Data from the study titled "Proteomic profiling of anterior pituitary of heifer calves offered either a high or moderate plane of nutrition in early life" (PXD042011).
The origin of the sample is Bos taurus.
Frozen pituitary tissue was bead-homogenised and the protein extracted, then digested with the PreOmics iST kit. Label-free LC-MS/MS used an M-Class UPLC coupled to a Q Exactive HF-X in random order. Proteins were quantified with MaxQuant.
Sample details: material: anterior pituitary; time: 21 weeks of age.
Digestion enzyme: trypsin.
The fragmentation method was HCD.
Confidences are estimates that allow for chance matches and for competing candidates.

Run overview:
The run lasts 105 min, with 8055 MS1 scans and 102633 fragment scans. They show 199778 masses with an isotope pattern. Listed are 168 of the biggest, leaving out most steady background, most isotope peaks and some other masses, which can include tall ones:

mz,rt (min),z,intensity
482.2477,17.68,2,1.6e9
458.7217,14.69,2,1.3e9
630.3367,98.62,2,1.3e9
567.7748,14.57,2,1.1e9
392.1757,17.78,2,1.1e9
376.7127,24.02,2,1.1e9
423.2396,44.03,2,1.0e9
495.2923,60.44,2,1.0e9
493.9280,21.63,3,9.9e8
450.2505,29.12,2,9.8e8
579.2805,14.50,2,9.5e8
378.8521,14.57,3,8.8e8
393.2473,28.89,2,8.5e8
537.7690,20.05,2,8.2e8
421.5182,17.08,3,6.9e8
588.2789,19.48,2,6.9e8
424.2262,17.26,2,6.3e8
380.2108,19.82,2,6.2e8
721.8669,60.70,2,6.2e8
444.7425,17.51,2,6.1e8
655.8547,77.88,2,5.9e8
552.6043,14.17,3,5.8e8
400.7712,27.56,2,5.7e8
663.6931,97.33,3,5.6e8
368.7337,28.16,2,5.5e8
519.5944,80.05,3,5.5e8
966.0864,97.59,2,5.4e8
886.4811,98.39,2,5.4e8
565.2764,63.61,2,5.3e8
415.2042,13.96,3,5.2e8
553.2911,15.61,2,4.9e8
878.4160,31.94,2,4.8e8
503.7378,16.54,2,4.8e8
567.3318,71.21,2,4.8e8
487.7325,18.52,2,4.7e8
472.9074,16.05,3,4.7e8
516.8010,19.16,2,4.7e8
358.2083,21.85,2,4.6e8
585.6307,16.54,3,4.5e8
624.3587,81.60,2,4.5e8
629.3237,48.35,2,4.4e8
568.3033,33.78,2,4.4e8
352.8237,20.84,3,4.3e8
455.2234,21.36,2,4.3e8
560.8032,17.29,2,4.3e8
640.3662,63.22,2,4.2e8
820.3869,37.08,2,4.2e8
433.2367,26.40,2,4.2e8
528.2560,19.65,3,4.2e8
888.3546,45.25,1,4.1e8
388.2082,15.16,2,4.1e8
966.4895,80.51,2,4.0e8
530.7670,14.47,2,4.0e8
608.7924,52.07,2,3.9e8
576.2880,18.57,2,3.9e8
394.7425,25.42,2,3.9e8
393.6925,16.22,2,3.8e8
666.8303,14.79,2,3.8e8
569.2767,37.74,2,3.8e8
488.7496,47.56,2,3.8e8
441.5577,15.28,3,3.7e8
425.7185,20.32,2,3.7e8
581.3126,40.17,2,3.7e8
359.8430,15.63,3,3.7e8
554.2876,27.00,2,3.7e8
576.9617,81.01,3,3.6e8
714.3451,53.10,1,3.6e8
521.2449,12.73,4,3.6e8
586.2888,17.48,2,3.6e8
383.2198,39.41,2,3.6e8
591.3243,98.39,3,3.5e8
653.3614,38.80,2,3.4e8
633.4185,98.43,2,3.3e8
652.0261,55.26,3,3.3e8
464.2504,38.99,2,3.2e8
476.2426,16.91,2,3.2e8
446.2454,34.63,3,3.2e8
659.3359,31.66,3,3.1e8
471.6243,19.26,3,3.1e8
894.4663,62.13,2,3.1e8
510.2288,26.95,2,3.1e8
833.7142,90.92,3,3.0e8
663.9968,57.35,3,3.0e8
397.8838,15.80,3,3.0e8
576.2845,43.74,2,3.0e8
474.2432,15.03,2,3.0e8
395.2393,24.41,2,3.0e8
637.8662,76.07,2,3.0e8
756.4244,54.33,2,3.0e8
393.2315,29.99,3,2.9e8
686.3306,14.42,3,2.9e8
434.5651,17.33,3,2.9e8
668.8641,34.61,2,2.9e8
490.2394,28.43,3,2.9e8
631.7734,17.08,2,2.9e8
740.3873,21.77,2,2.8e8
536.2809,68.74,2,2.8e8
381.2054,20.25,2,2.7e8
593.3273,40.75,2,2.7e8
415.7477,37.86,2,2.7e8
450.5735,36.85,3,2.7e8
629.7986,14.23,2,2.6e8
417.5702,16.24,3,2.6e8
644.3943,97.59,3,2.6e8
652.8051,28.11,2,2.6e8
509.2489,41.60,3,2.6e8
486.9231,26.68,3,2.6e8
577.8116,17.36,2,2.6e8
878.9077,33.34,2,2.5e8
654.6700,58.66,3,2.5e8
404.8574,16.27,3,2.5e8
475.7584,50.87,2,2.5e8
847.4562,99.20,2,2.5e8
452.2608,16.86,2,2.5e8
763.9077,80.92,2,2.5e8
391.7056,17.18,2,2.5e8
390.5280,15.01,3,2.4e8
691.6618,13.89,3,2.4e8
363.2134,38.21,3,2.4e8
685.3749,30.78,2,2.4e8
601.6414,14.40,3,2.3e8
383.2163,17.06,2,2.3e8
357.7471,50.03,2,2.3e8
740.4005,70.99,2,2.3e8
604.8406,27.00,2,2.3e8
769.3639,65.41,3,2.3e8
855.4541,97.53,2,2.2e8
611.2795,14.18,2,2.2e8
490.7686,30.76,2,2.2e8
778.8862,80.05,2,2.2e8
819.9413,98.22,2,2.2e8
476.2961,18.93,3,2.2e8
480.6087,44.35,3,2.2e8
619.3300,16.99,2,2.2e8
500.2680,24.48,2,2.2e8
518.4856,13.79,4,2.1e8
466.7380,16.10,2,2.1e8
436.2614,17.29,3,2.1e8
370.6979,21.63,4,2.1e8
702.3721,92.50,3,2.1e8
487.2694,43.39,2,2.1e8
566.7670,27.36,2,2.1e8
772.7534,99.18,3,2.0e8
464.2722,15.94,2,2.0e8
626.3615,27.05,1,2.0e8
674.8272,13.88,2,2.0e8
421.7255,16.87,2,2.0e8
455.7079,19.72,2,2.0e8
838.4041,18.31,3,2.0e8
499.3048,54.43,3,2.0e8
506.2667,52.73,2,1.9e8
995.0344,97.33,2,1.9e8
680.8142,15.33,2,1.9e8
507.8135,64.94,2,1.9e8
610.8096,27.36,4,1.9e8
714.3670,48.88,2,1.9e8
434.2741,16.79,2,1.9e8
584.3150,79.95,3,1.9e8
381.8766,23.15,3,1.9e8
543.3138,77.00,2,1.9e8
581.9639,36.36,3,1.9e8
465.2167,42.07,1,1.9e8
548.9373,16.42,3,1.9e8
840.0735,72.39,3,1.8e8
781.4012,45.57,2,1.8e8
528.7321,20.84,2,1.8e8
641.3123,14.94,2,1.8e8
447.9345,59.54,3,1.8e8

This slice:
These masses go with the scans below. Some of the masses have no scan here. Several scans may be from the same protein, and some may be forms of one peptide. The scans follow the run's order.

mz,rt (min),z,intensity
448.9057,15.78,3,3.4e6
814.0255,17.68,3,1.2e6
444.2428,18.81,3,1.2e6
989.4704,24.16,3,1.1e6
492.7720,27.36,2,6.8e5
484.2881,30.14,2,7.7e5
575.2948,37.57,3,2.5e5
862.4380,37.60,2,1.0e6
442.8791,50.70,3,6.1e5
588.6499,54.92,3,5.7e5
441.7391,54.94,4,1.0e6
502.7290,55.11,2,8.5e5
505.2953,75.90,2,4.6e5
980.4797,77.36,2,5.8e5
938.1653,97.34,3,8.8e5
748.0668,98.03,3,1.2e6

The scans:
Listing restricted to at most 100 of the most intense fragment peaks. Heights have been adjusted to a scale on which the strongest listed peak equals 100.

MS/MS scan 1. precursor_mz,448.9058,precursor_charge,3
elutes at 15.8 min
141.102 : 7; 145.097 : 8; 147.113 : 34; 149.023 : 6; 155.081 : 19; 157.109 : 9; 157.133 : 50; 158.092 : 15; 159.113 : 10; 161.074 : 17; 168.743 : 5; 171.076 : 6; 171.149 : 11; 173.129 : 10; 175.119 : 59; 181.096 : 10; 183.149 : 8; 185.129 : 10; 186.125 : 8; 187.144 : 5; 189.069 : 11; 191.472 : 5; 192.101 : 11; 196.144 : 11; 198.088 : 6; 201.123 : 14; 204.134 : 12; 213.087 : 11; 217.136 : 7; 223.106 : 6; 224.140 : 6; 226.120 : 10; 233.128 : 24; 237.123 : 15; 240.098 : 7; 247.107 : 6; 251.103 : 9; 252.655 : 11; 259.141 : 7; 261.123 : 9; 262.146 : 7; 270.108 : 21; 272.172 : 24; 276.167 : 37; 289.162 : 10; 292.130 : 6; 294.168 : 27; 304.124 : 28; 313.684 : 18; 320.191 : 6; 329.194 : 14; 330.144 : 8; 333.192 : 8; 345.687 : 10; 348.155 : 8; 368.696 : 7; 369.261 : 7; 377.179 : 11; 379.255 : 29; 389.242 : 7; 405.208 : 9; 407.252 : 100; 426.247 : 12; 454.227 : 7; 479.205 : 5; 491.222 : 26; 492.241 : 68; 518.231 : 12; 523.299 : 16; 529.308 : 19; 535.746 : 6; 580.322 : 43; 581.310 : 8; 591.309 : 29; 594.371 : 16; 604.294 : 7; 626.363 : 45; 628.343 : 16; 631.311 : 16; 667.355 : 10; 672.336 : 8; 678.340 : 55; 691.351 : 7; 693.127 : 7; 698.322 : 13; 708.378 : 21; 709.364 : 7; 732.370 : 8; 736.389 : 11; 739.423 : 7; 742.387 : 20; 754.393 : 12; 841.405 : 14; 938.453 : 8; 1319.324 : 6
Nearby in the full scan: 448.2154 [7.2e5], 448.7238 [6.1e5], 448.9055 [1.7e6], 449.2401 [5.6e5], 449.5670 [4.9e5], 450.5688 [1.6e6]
Putative IDs:
  RHIPYSVSETR [99%]
Protein: Protein canopy homolog 4 (CNPY4, Q3SWX1)
Fragment ions:
157.109  y1-H2O+
158.092  y1-NH3+
175.119  y1+
252.655  b4++
259.141  y2-NH3+
276.167  y2+
294.168  b2+
330.144  internal PYS-H2O
348.155  internal PYS
368.696  b6-H2O++
379.255  a3+
389.242  b3-H2O+
405.208  y3+
407.252  b3+
492.241  y4+
591.309  y5+
678.340  y6+
736.389  b6-H2O+
754.393  b6+
841.405  y7+
938.453  y8+
Probable co-eluting peptide: RLVSDGNINSDR [z=3] - b3+ 369.261, y3+ 377.179, y4+ 491.222, b6+ 628.343, b7+ 742.387

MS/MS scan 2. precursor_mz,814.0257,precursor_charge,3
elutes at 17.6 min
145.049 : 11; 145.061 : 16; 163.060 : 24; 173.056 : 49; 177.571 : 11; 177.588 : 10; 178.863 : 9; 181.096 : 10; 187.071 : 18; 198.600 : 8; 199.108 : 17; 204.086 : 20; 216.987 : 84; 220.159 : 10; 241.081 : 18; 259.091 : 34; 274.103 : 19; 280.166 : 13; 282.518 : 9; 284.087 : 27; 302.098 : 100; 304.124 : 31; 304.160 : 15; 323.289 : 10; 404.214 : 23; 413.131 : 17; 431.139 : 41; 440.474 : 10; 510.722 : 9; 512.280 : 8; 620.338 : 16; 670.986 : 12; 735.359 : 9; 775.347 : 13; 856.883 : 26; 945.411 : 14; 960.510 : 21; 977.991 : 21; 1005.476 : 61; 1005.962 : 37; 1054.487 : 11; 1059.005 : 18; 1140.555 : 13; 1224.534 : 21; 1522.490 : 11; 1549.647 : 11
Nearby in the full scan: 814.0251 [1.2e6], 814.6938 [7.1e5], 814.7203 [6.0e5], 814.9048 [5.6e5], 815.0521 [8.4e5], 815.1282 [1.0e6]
Putative IDs:
  DGEEPTVYSDEEEPKDESTRK [90%]
Protein: a variant or close relative of Membrane-associated progesterone receptor component 1 (PGRMC1, Q17QC0)
Fragment ions:
145.061  a2+
173.056  b2+
181.096  internal PT-H2O
187.071  internal GE
199.108  internal PT
241.081  internal EE-H2O
259.091  internal EE
274.103  a3+
284.087  b3-H2O+
302.098  b3+
413.131  b4-H2O+
431.139  b4+
620.338  y5+
735.359  y6+
775.347  y13++
856.883  y14++
960.510  y8+
1005.476  y17++

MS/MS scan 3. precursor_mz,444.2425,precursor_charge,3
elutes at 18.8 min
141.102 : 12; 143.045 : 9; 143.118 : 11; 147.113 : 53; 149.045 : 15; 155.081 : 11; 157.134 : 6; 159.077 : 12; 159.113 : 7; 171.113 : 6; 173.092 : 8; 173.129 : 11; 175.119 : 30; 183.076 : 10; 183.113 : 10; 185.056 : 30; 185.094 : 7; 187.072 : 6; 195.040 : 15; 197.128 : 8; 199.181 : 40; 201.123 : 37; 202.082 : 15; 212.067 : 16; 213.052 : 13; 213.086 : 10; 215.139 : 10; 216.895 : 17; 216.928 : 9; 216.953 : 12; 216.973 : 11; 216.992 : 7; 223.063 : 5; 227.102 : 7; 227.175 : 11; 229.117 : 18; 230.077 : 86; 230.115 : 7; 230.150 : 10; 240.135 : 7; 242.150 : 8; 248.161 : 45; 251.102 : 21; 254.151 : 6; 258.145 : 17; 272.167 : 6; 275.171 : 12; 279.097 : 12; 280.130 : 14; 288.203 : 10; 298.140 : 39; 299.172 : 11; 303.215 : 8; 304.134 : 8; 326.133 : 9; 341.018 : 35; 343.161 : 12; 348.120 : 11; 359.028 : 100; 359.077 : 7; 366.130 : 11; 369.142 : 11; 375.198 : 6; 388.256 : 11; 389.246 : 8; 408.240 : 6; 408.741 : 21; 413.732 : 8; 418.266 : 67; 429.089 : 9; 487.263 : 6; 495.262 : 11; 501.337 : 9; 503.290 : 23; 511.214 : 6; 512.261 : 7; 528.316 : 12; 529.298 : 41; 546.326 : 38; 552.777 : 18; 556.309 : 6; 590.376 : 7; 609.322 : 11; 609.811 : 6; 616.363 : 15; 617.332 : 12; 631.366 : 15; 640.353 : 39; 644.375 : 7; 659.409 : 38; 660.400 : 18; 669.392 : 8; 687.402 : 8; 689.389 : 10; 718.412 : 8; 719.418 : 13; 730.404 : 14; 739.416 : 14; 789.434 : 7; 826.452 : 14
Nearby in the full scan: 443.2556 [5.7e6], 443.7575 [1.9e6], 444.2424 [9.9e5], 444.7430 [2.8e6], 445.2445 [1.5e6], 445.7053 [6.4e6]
Putative IDs:
  ILDYSVHAERK [99%]
Protein: Protein canopy homolog 4 (CNPY4, Q3SWX1)
Fragment ions:
147.113  y1+
199.181  a2+
227.175  b2+
303.215  y2+
413.732  y7++
495.262  y8++
503.290  y4+
552.777  y9++
609.322  y10++
640.353  y5+
739.416  y6+
826.452  y7+

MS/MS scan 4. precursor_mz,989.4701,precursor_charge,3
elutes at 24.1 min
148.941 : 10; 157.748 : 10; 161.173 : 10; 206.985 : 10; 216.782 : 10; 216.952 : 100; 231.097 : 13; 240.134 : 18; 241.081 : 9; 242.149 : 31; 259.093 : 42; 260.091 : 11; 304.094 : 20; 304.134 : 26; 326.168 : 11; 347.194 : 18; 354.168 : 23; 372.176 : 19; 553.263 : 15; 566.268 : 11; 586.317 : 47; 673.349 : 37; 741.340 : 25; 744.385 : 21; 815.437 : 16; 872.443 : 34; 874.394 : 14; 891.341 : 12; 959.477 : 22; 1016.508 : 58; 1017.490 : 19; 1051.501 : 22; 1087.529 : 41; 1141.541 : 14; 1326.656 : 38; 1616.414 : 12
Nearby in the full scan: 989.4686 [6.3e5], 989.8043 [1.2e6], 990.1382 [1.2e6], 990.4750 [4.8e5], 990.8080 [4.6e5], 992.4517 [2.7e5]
Putative IDs:
  EELQANGSAPAADKEEPAAAGSGAASPAAAEK [90%]
Protein: Myristoylated alanine-rich C-kinase substrate (MARCKS, P12624)
Fragment ions:
231.097  a2+
240.134  internal APA
241.081  b2-H2O+
242.149  internal LQ
259.093  b2+
347.194  y3+
354.168  b3-H2O+
372.176  b3+
553.263  b5-H2O+
586.317  y6+
673.349  y7+
744.385  y8+
872.443  y10+
959.477  y11+
1016.508  y12+
1087.529  y13+
1141.541  y26++
1326.656  y16+

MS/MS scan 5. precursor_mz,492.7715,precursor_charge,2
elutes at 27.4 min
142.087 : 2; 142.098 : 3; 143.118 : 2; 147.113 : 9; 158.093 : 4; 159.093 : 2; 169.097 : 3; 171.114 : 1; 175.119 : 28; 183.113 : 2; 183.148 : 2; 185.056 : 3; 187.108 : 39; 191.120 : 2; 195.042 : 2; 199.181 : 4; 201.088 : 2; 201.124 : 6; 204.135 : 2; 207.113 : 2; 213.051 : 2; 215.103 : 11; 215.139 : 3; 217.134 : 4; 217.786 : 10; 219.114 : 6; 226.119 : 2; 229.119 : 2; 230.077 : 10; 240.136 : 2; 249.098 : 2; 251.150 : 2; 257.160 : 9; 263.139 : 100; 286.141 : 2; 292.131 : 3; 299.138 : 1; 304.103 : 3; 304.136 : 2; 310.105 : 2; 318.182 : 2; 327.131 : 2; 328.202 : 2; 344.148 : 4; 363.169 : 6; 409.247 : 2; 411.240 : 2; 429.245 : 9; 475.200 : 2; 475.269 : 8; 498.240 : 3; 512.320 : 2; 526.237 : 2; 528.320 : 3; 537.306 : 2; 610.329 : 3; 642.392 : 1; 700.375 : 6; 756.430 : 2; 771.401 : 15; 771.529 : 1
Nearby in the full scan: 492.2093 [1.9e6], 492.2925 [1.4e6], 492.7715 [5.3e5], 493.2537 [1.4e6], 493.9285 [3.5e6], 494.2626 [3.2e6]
Putative IDs:
  LDDIVPQGK [99%]
Protein: Alpha-1,3/1,6-mannosyltransferase ALG2 (ALG2, A0AAA9T9B7)
Fragment ions:
147.113  y1+
187.108  y2-NH3+
201.124  a2+
204.135  y2+
229.119  b2+
344.148  b3+
411.240  y4-H2O+
429.245  y4+
528.320  y5+
756.430  y7+

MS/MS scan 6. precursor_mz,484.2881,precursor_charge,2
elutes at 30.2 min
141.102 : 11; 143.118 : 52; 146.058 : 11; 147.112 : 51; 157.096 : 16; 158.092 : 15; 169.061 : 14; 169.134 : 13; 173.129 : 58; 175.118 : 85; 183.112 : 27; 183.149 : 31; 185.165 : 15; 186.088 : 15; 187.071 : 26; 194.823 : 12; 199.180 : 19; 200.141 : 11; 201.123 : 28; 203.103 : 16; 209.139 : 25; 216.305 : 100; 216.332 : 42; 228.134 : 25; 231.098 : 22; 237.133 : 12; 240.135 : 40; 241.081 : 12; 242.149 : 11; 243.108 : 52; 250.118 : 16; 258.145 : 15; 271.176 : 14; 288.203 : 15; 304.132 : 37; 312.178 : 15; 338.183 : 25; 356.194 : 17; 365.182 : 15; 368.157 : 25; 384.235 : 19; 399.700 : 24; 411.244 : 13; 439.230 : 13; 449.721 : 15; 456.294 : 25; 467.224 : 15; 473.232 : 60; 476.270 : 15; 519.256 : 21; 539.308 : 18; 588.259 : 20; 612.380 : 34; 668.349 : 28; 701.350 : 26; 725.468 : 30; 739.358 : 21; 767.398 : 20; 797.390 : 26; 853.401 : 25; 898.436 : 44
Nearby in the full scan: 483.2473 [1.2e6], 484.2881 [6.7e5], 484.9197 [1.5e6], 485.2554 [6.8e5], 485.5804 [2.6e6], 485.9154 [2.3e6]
Putative IDs:
  GGQLQPVLR [95%]
Protein: tRNA (34-2'-O)-methyltransferase regulator WDR6 (WDR6, A7Z052)
Fragment ions:
158.092  y1-NH3+
175.118  y1+
243.108  b3+
271.176  y2-NH3+
288.203  y2+
338.183  b4-H2O+
356.194  b4+
467.224  b5-NH3+
612.380  y5+
725.468  y6+
Probable co-eluting peptide: EGVIGVTEEQVHR [z=3] - b2+ 187.071, y2+ 312.178, y3+ 411.244, y4+ 539.308, y5+ 668.349, y6+ 797.390, y7+ 898.436

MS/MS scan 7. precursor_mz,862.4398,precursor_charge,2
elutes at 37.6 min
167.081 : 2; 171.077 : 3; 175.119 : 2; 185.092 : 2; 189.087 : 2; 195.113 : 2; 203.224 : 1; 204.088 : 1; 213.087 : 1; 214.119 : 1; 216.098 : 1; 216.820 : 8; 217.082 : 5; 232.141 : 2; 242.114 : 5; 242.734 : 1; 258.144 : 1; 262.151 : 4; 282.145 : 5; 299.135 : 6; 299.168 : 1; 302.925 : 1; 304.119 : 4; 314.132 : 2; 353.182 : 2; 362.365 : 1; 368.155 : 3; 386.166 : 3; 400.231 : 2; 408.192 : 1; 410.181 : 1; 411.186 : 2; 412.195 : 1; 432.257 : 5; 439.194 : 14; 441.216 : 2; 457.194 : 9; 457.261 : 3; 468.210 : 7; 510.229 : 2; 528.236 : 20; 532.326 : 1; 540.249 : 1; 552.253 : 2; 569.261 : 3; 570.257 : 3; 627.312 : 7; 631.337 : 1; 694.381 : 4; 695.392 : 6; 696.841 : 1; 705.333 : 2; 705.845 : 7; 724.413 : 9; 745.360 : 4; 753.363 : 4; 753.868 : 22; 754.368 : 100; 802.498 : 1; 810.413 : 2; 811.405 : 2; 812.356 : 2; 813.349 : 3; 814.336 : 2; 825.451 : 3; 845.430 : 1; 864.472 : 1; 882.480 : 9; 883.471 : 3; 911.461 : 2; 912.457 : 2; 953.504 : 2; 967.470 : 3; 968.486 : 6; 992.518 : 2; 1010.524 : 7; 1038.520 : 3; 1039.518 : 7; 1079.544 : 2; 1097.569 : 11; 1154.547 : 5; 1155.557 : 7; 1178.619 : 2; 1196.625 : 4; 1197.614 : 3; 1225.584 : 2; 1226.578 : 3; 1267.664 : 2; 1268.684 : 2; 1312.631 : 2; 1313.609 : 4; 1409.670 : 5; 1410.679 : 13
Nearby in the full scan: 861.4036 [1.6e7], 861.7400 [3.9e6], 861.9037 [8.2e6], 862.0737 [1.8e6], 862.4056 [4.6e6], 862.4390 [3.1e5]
Putative IDs:
  [Acetyl]-AGAGSAAVSGAGTPVAGPAGR [99%]
Protein: Biogenesis of lysosome-related organelles complex 1 subunit 7 (SNAPIN, F6PVQ3)
Fragment ions:
171.077  b2+
175.119  y1+
214.119  a3+
216.098  internal AGS
232.141  y2+
242.114  b3+
258.144  internal AVS
299.135  b4+
368.155  b5-H2O+
386.166  b5+
400.231  y4+
439.194  b6-H2O+
510.229  b7-H2O+
528.236  b7+
627.312  b8+
724.413  y8+
753.363  b10-H2O+
825.451  y9+
864.472  y10-H2O+
882.480  y10+
953.504  y11+
992.518  y12-H2O+
1010.524  y12+
1079.544  y13-H2O+
1097.569  y13+
1178.619  y14-H2O+
1196.625  y14+
1267.664  y15+
Probable co-eluting peptide: TDPPSADAGTDYVGISR [z=2] - b2+ 217.082, y2+ 262.151, b3+ 314.132, b4+ 411.186, y4+ 432.257, y10+ 1038.520

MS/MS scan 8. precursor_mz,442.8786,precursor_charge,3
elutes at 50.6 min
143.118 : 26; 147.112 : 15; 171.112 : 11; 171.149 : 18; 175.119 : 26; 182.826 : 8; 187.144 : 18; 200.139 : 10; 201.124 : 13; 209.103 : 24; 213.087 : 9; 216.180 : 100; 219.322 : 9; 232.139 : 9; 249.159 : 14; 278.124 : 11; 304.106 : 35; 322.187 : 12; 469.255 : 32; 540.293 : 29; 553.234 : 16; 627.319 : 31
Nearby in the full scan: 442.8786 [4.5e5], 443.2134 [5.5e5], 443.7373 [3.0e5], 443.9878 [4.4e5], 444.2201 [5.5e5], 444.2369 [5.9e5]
Putative IDs:
  AHSEQFSAFFR [99%]
Protein: TBC1 domain family member 8B (TBC1D8B, F1MSJ6)
Fragment ions:
175.119  y1+
209.103  b2+
278.124  b3-H2O+
322.187  y2+
469.255  y3+
540.293  y4+
553.234  b5+
627.319  y5+

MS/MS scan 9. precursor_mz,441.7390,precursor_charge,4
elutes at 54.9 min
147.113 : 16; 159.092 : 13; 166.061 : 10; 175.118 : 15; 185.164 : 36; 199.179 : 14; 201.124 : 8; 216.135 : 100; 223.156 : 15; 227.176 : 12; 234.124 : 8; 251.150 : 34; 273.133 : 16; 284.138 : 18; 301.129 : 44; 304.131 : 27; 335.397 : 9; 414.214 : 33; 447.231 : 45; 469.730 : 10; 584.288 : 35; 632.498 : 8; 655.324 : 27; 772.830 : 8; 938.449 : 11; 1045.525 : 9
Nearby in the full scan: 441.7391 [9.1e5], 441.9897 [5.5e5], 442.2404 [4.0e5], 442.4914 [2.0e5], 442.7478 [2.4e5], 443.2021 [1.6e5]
Putative IDs:
  VLYHLLSPWAHSANR [90%]
Protein: TBC1 domain family member 8B (TBC1D8B, F1MSJ6)
Fragment ions:
159.092  imm W
175.118  y1+
185.164  a2+
284.138  y5-NH3++
414.214  internal LYH
447.231  y4+
469.730  y8++
584.288  y5+
655.324  y6+
938.449  y8+

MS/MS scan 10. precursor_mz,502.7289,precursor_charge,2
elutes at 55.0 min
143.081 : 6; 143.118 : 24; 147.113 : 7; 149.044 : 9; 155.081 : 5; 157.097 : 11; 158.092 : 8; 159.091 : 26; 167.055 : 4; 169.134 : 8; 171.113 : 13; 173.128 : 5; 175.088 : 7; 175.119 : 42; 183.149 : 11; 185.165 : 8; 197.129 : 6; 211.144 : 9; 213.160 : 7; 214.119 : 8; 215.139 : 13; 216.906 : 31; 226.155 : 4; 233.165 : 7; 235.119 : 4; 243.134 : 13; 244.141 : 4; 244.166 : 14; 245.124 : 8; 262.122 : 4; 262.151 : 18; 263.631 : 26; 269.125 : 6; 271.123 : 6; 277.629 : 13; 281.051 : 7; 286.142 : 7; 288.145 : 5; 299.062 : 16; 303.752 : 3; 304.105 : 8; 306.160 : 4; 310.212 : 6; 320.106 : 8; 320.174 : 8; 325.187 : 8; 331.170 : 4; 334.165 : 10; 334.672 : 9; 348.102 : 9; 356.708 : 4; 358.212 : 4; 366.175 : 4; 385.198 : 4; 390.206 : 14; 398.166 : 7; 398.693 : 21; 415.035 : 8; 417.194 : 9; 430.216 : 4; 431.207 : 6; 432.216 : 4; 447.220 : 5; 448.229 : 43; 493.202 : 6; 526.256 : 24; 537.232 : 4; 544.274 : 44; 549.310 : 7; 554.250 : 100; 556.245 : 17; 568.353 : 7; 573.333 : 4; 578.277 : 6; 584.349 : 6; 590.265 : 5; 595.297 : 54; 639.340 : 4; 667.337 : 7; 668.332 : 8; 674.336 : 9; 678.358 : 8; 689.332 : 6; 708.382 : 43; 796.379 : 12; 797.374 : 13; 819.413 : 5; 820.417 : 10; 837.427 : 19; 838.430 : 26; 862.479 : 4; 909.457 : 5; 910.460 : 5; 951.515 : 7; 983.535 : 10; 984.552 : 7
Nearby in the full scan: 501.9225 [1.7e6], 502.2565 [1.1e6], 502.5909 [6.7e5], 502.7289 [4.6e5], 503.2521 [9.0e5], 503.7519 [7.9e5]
Putative IDs: no reliable match
Several fragments fit a peptide of similar m/z: MREHLELFWSR [z=3] - y1+ 175.119, y2+ 262.151, b3+ 417.194, y3+ 448.229, b4+ 554.250, y4+ 595.297, b5+ 667.337, y5+ 708.382, b6+ 796.379, y6+ 837.427, b7+ 909.457

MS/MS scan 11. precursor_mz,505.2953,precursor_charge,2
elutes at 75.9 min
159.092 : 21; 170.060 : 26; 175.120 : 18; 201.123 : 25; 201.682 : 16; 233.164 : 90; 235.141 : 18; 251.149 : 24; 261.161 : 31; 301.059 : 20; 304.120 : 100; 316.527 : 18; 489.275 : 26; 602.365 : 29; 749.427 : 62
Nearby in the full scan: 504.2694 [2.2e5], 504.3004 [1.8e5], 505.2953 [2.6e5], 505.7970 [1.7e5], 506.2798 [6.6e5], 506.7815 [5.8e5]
Putative IDs:
  FIFLSINR [99%]
Protein: Alpha-1,3/1,6-mannosyltransferase ALG2 (ALG2, A0AAA9T9B7)
Fragment ions:
175.120  y1+
201.123  internal LS
233.164  a2+
261.161  b2+
489.275  y4+
602.365  y5+
749.427  y6+

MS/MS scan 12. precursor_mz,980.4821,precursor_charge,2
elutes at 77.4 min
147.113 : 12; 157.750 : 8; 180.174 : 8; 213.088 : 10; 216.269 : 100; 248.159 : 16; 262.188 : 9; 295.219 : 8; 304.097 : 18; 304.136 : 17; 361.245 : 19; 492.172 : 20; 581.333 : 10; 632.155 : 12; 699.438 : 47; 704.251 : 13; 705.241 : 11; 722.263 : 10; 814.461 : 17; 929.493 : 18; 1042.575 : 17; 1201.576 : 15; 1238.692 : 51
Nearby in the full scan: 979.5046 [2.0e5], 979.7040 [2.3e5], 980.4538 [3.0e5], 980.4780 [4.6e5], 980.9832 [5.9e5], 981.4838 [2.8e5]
Putative IDs:
  ETFDNDPVLDDPLQITK [99%]
Protein: TBC1 domain family member 8B (TBC1D8B, F1MSJ6)
Fragment ions:
147.113  y1+
213.088  b2-H2O+
248.159  y2+
361.245  y3+
492.172  internal FDND
699.438  y6+
704.251  b6-H2O+
705.241  b6-NH3+
722.263  b6+
814.461  y7+
929.493  y8+
1042.575  y9+
1238.692  y11+

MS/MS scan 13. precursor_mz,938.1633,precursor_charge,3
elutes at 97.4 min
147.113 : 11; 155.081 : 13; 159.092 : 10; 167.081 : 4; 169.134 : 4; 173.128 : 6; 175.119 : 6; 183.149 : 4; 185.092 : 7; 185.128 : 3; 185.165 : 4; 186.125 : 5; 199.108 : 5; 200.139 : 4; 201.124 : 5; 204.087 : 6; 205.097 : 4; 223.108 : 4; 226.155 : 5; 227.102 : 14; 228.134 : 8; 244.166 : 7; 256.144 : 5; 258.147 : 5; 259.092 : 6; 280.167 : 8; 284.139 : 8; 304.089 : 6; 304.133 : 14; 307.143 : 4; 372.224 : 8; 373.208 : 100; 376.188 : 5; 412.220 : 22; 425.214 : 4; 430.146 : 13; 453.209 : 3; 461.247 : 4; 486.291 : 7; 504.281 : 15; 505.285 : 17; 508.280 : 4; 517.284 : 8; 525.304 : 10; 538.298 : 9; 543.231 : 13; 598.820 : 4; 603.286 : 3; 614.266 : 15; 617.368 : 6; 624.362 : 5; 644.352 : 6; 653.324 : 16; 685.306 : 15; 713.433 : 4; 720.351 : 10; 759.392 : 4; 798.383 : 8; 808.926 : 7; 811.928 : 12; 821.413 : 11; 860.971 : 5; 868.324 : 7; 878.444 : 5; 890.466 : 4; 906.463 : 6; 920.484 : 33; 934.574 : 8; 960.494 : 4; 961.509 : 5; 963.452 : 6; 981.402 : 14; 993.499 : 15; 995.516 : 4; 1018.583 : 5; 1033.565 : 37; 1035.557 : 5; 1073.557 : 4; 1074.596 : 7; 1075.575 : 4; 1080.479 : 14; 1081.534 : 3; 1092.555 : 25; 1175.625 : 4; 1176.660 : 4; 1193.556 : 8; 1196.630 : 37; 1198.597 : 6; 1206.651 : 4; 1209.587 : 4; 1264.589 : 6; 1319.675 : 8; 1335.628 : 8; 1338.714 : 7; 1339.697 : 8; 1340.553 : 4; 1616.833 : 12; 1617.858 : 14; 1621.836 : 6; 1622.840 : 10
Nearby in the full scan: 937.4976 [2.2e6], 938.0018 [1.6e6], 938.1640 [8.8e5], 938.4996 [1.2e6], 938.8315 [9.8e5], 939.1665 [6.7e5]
Putative IDs:
  SLSHIDPAVLYPSLNIVSFDSAIPEK [99%]
Protein: Alpha-1,3/1,6-mannosyltransferase ALG2 (ALG2, A0AAA9T9B7)
Fragment ions:
147.113  y1+
167.081  internal PS-H2O
173.128  a2+
185.092  internal PS
185.128  internal AI
199.108  internal PE-CO
200.139  internal LN-CO
201.124  b2+
227.102  internal PE
228.134  internal LN
258.147  y2-H2O+
373.208  y3+
412.220  internal PSLN
425.214  b4+
453.209  internal SHID
486.291  y4+
508.280  b10-H2O++
517.284  b10++
525.304  internal PSLNI
538.298  b5+
598.820  b11++
644.352  y6+
653.324  b6+
759.392  y7+
808.926  y15++
821.413  b8+
860.971  b16++
890.466  y16++
906.463  y8+
920.484  b9+
993.499  y9+
1033.565  b10+
1092.555  y10+
1196.630  b11+
1319.675  y12+
1616.833  y15+

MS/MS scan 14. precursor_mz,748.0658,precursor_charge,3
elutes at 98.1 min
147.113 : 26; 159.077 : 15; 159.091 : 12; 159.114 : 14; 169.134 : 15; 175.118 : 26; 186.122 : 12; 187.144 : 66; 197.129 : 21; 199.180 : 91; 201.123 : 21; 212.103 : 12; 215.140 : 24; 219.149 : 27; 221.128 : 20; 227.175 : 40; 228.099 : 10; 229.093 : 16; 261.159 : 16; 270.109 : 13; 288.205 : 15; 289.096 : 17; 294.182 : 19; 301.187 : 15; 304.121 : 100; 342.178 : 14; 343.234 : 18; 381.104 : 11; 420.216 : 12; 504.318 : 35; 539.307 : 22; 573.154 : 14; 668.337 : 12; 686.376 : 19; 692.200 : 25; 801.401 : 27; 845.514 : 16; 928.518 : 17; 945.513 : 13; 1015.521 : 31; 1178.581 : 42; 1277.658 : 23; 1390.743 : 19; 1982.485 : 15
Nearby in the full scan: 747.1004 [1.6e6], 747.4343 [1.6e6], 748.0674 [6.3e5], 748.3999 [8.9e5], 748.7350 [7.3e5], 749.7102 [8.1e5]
Putative IDs:
  LLAGEGPDVLVYTLDFGGHLR [99%]
Protein: tRNA (34-2'-O)-methyltransferase regulator WDR6 (WDR6, A7Z052)
Fragment ions:
175.118  y1+
199.180  a2+
227.175  b2+
270.109  internal GPD
288.205  y2+
539.307  y5+
686.376  y6+
801.401  y7+
1015.521  y9+
1178.581  y10+
1277.658  y11+
1390.743  y12+

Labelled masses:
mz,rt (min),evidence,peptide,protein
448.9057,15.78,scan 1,RHIPYSVSETR,CNPY4
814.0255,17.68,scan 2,DGEEPTVYSDEEEPKDESTRK,a variant or close relative of PGRMC1
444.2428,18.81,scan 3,ILDYSVHAERK,CNPY4
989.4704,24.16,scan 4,EELQANGSAPAADKEEPAAAGSGAASPAAAEK,MARCKS
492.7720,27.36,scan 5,LDDIVPQGK,ALG2
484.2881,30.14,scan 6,GGQLQPVLR,WDR6
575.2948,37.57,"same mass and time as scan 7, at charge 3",[Acetyl]-AGAGSAAVSGAGTPVAGPAGR,SNAPIN
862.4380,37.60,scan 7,[Acetyl]-AGAGSAAVSGAGTPVAGPAGR,SNAPIN
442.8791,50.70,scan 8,AHSEQFSAFFR,TBC1D8B
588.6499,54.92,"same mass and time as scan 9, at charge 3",VLYHLLSPWAHSANR,TBC1D8B
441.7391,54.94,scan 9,VLYHLLSPWAHSANR,TBC1D8B
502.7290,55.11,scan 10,not assigned,-
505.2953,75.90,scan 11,FIFLSINR,ALG2
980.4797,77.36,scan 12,ETFDNDPVLDDPLQITK,TBC1D8B
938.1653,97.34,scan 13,SLSHIDPAVLYPSLNIVSFDSAIPEK,ALG2
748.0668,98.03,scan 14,LLAGEGPDVLVYTLDFGGHLR,WDR6

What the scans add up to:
- Scans 1 and 3: 2 peptides of Protein canopy homolog 4 (CNPY4, Q3SWX1). These scans cover residues 74-84 and 96-106 of its 239 residues.
- Scans 5, 11 and 13: 3 peptides of Alpha-1,3/1,6-mannosyltransferase ALG2 (ALG2, A0AAA9T9B7). These scans cover residues 190-224 and 226-233 of its 434 residues.
- Scans 6 and 14: 2 peptides of tRNA (34-2'-O)-methyltransferase regulator WDR6 (WDR6, A7Z052). These scans cover residues 31-51 and 596-604 of its 1124 residues.
- Scans 8, 9 and 12: 3 peptides of TBC1 domain family member 8B (TBC1D8B, F1MSJ6). These scans cover residues 259-275, 282-292 and 845-859 of its 1121 residues.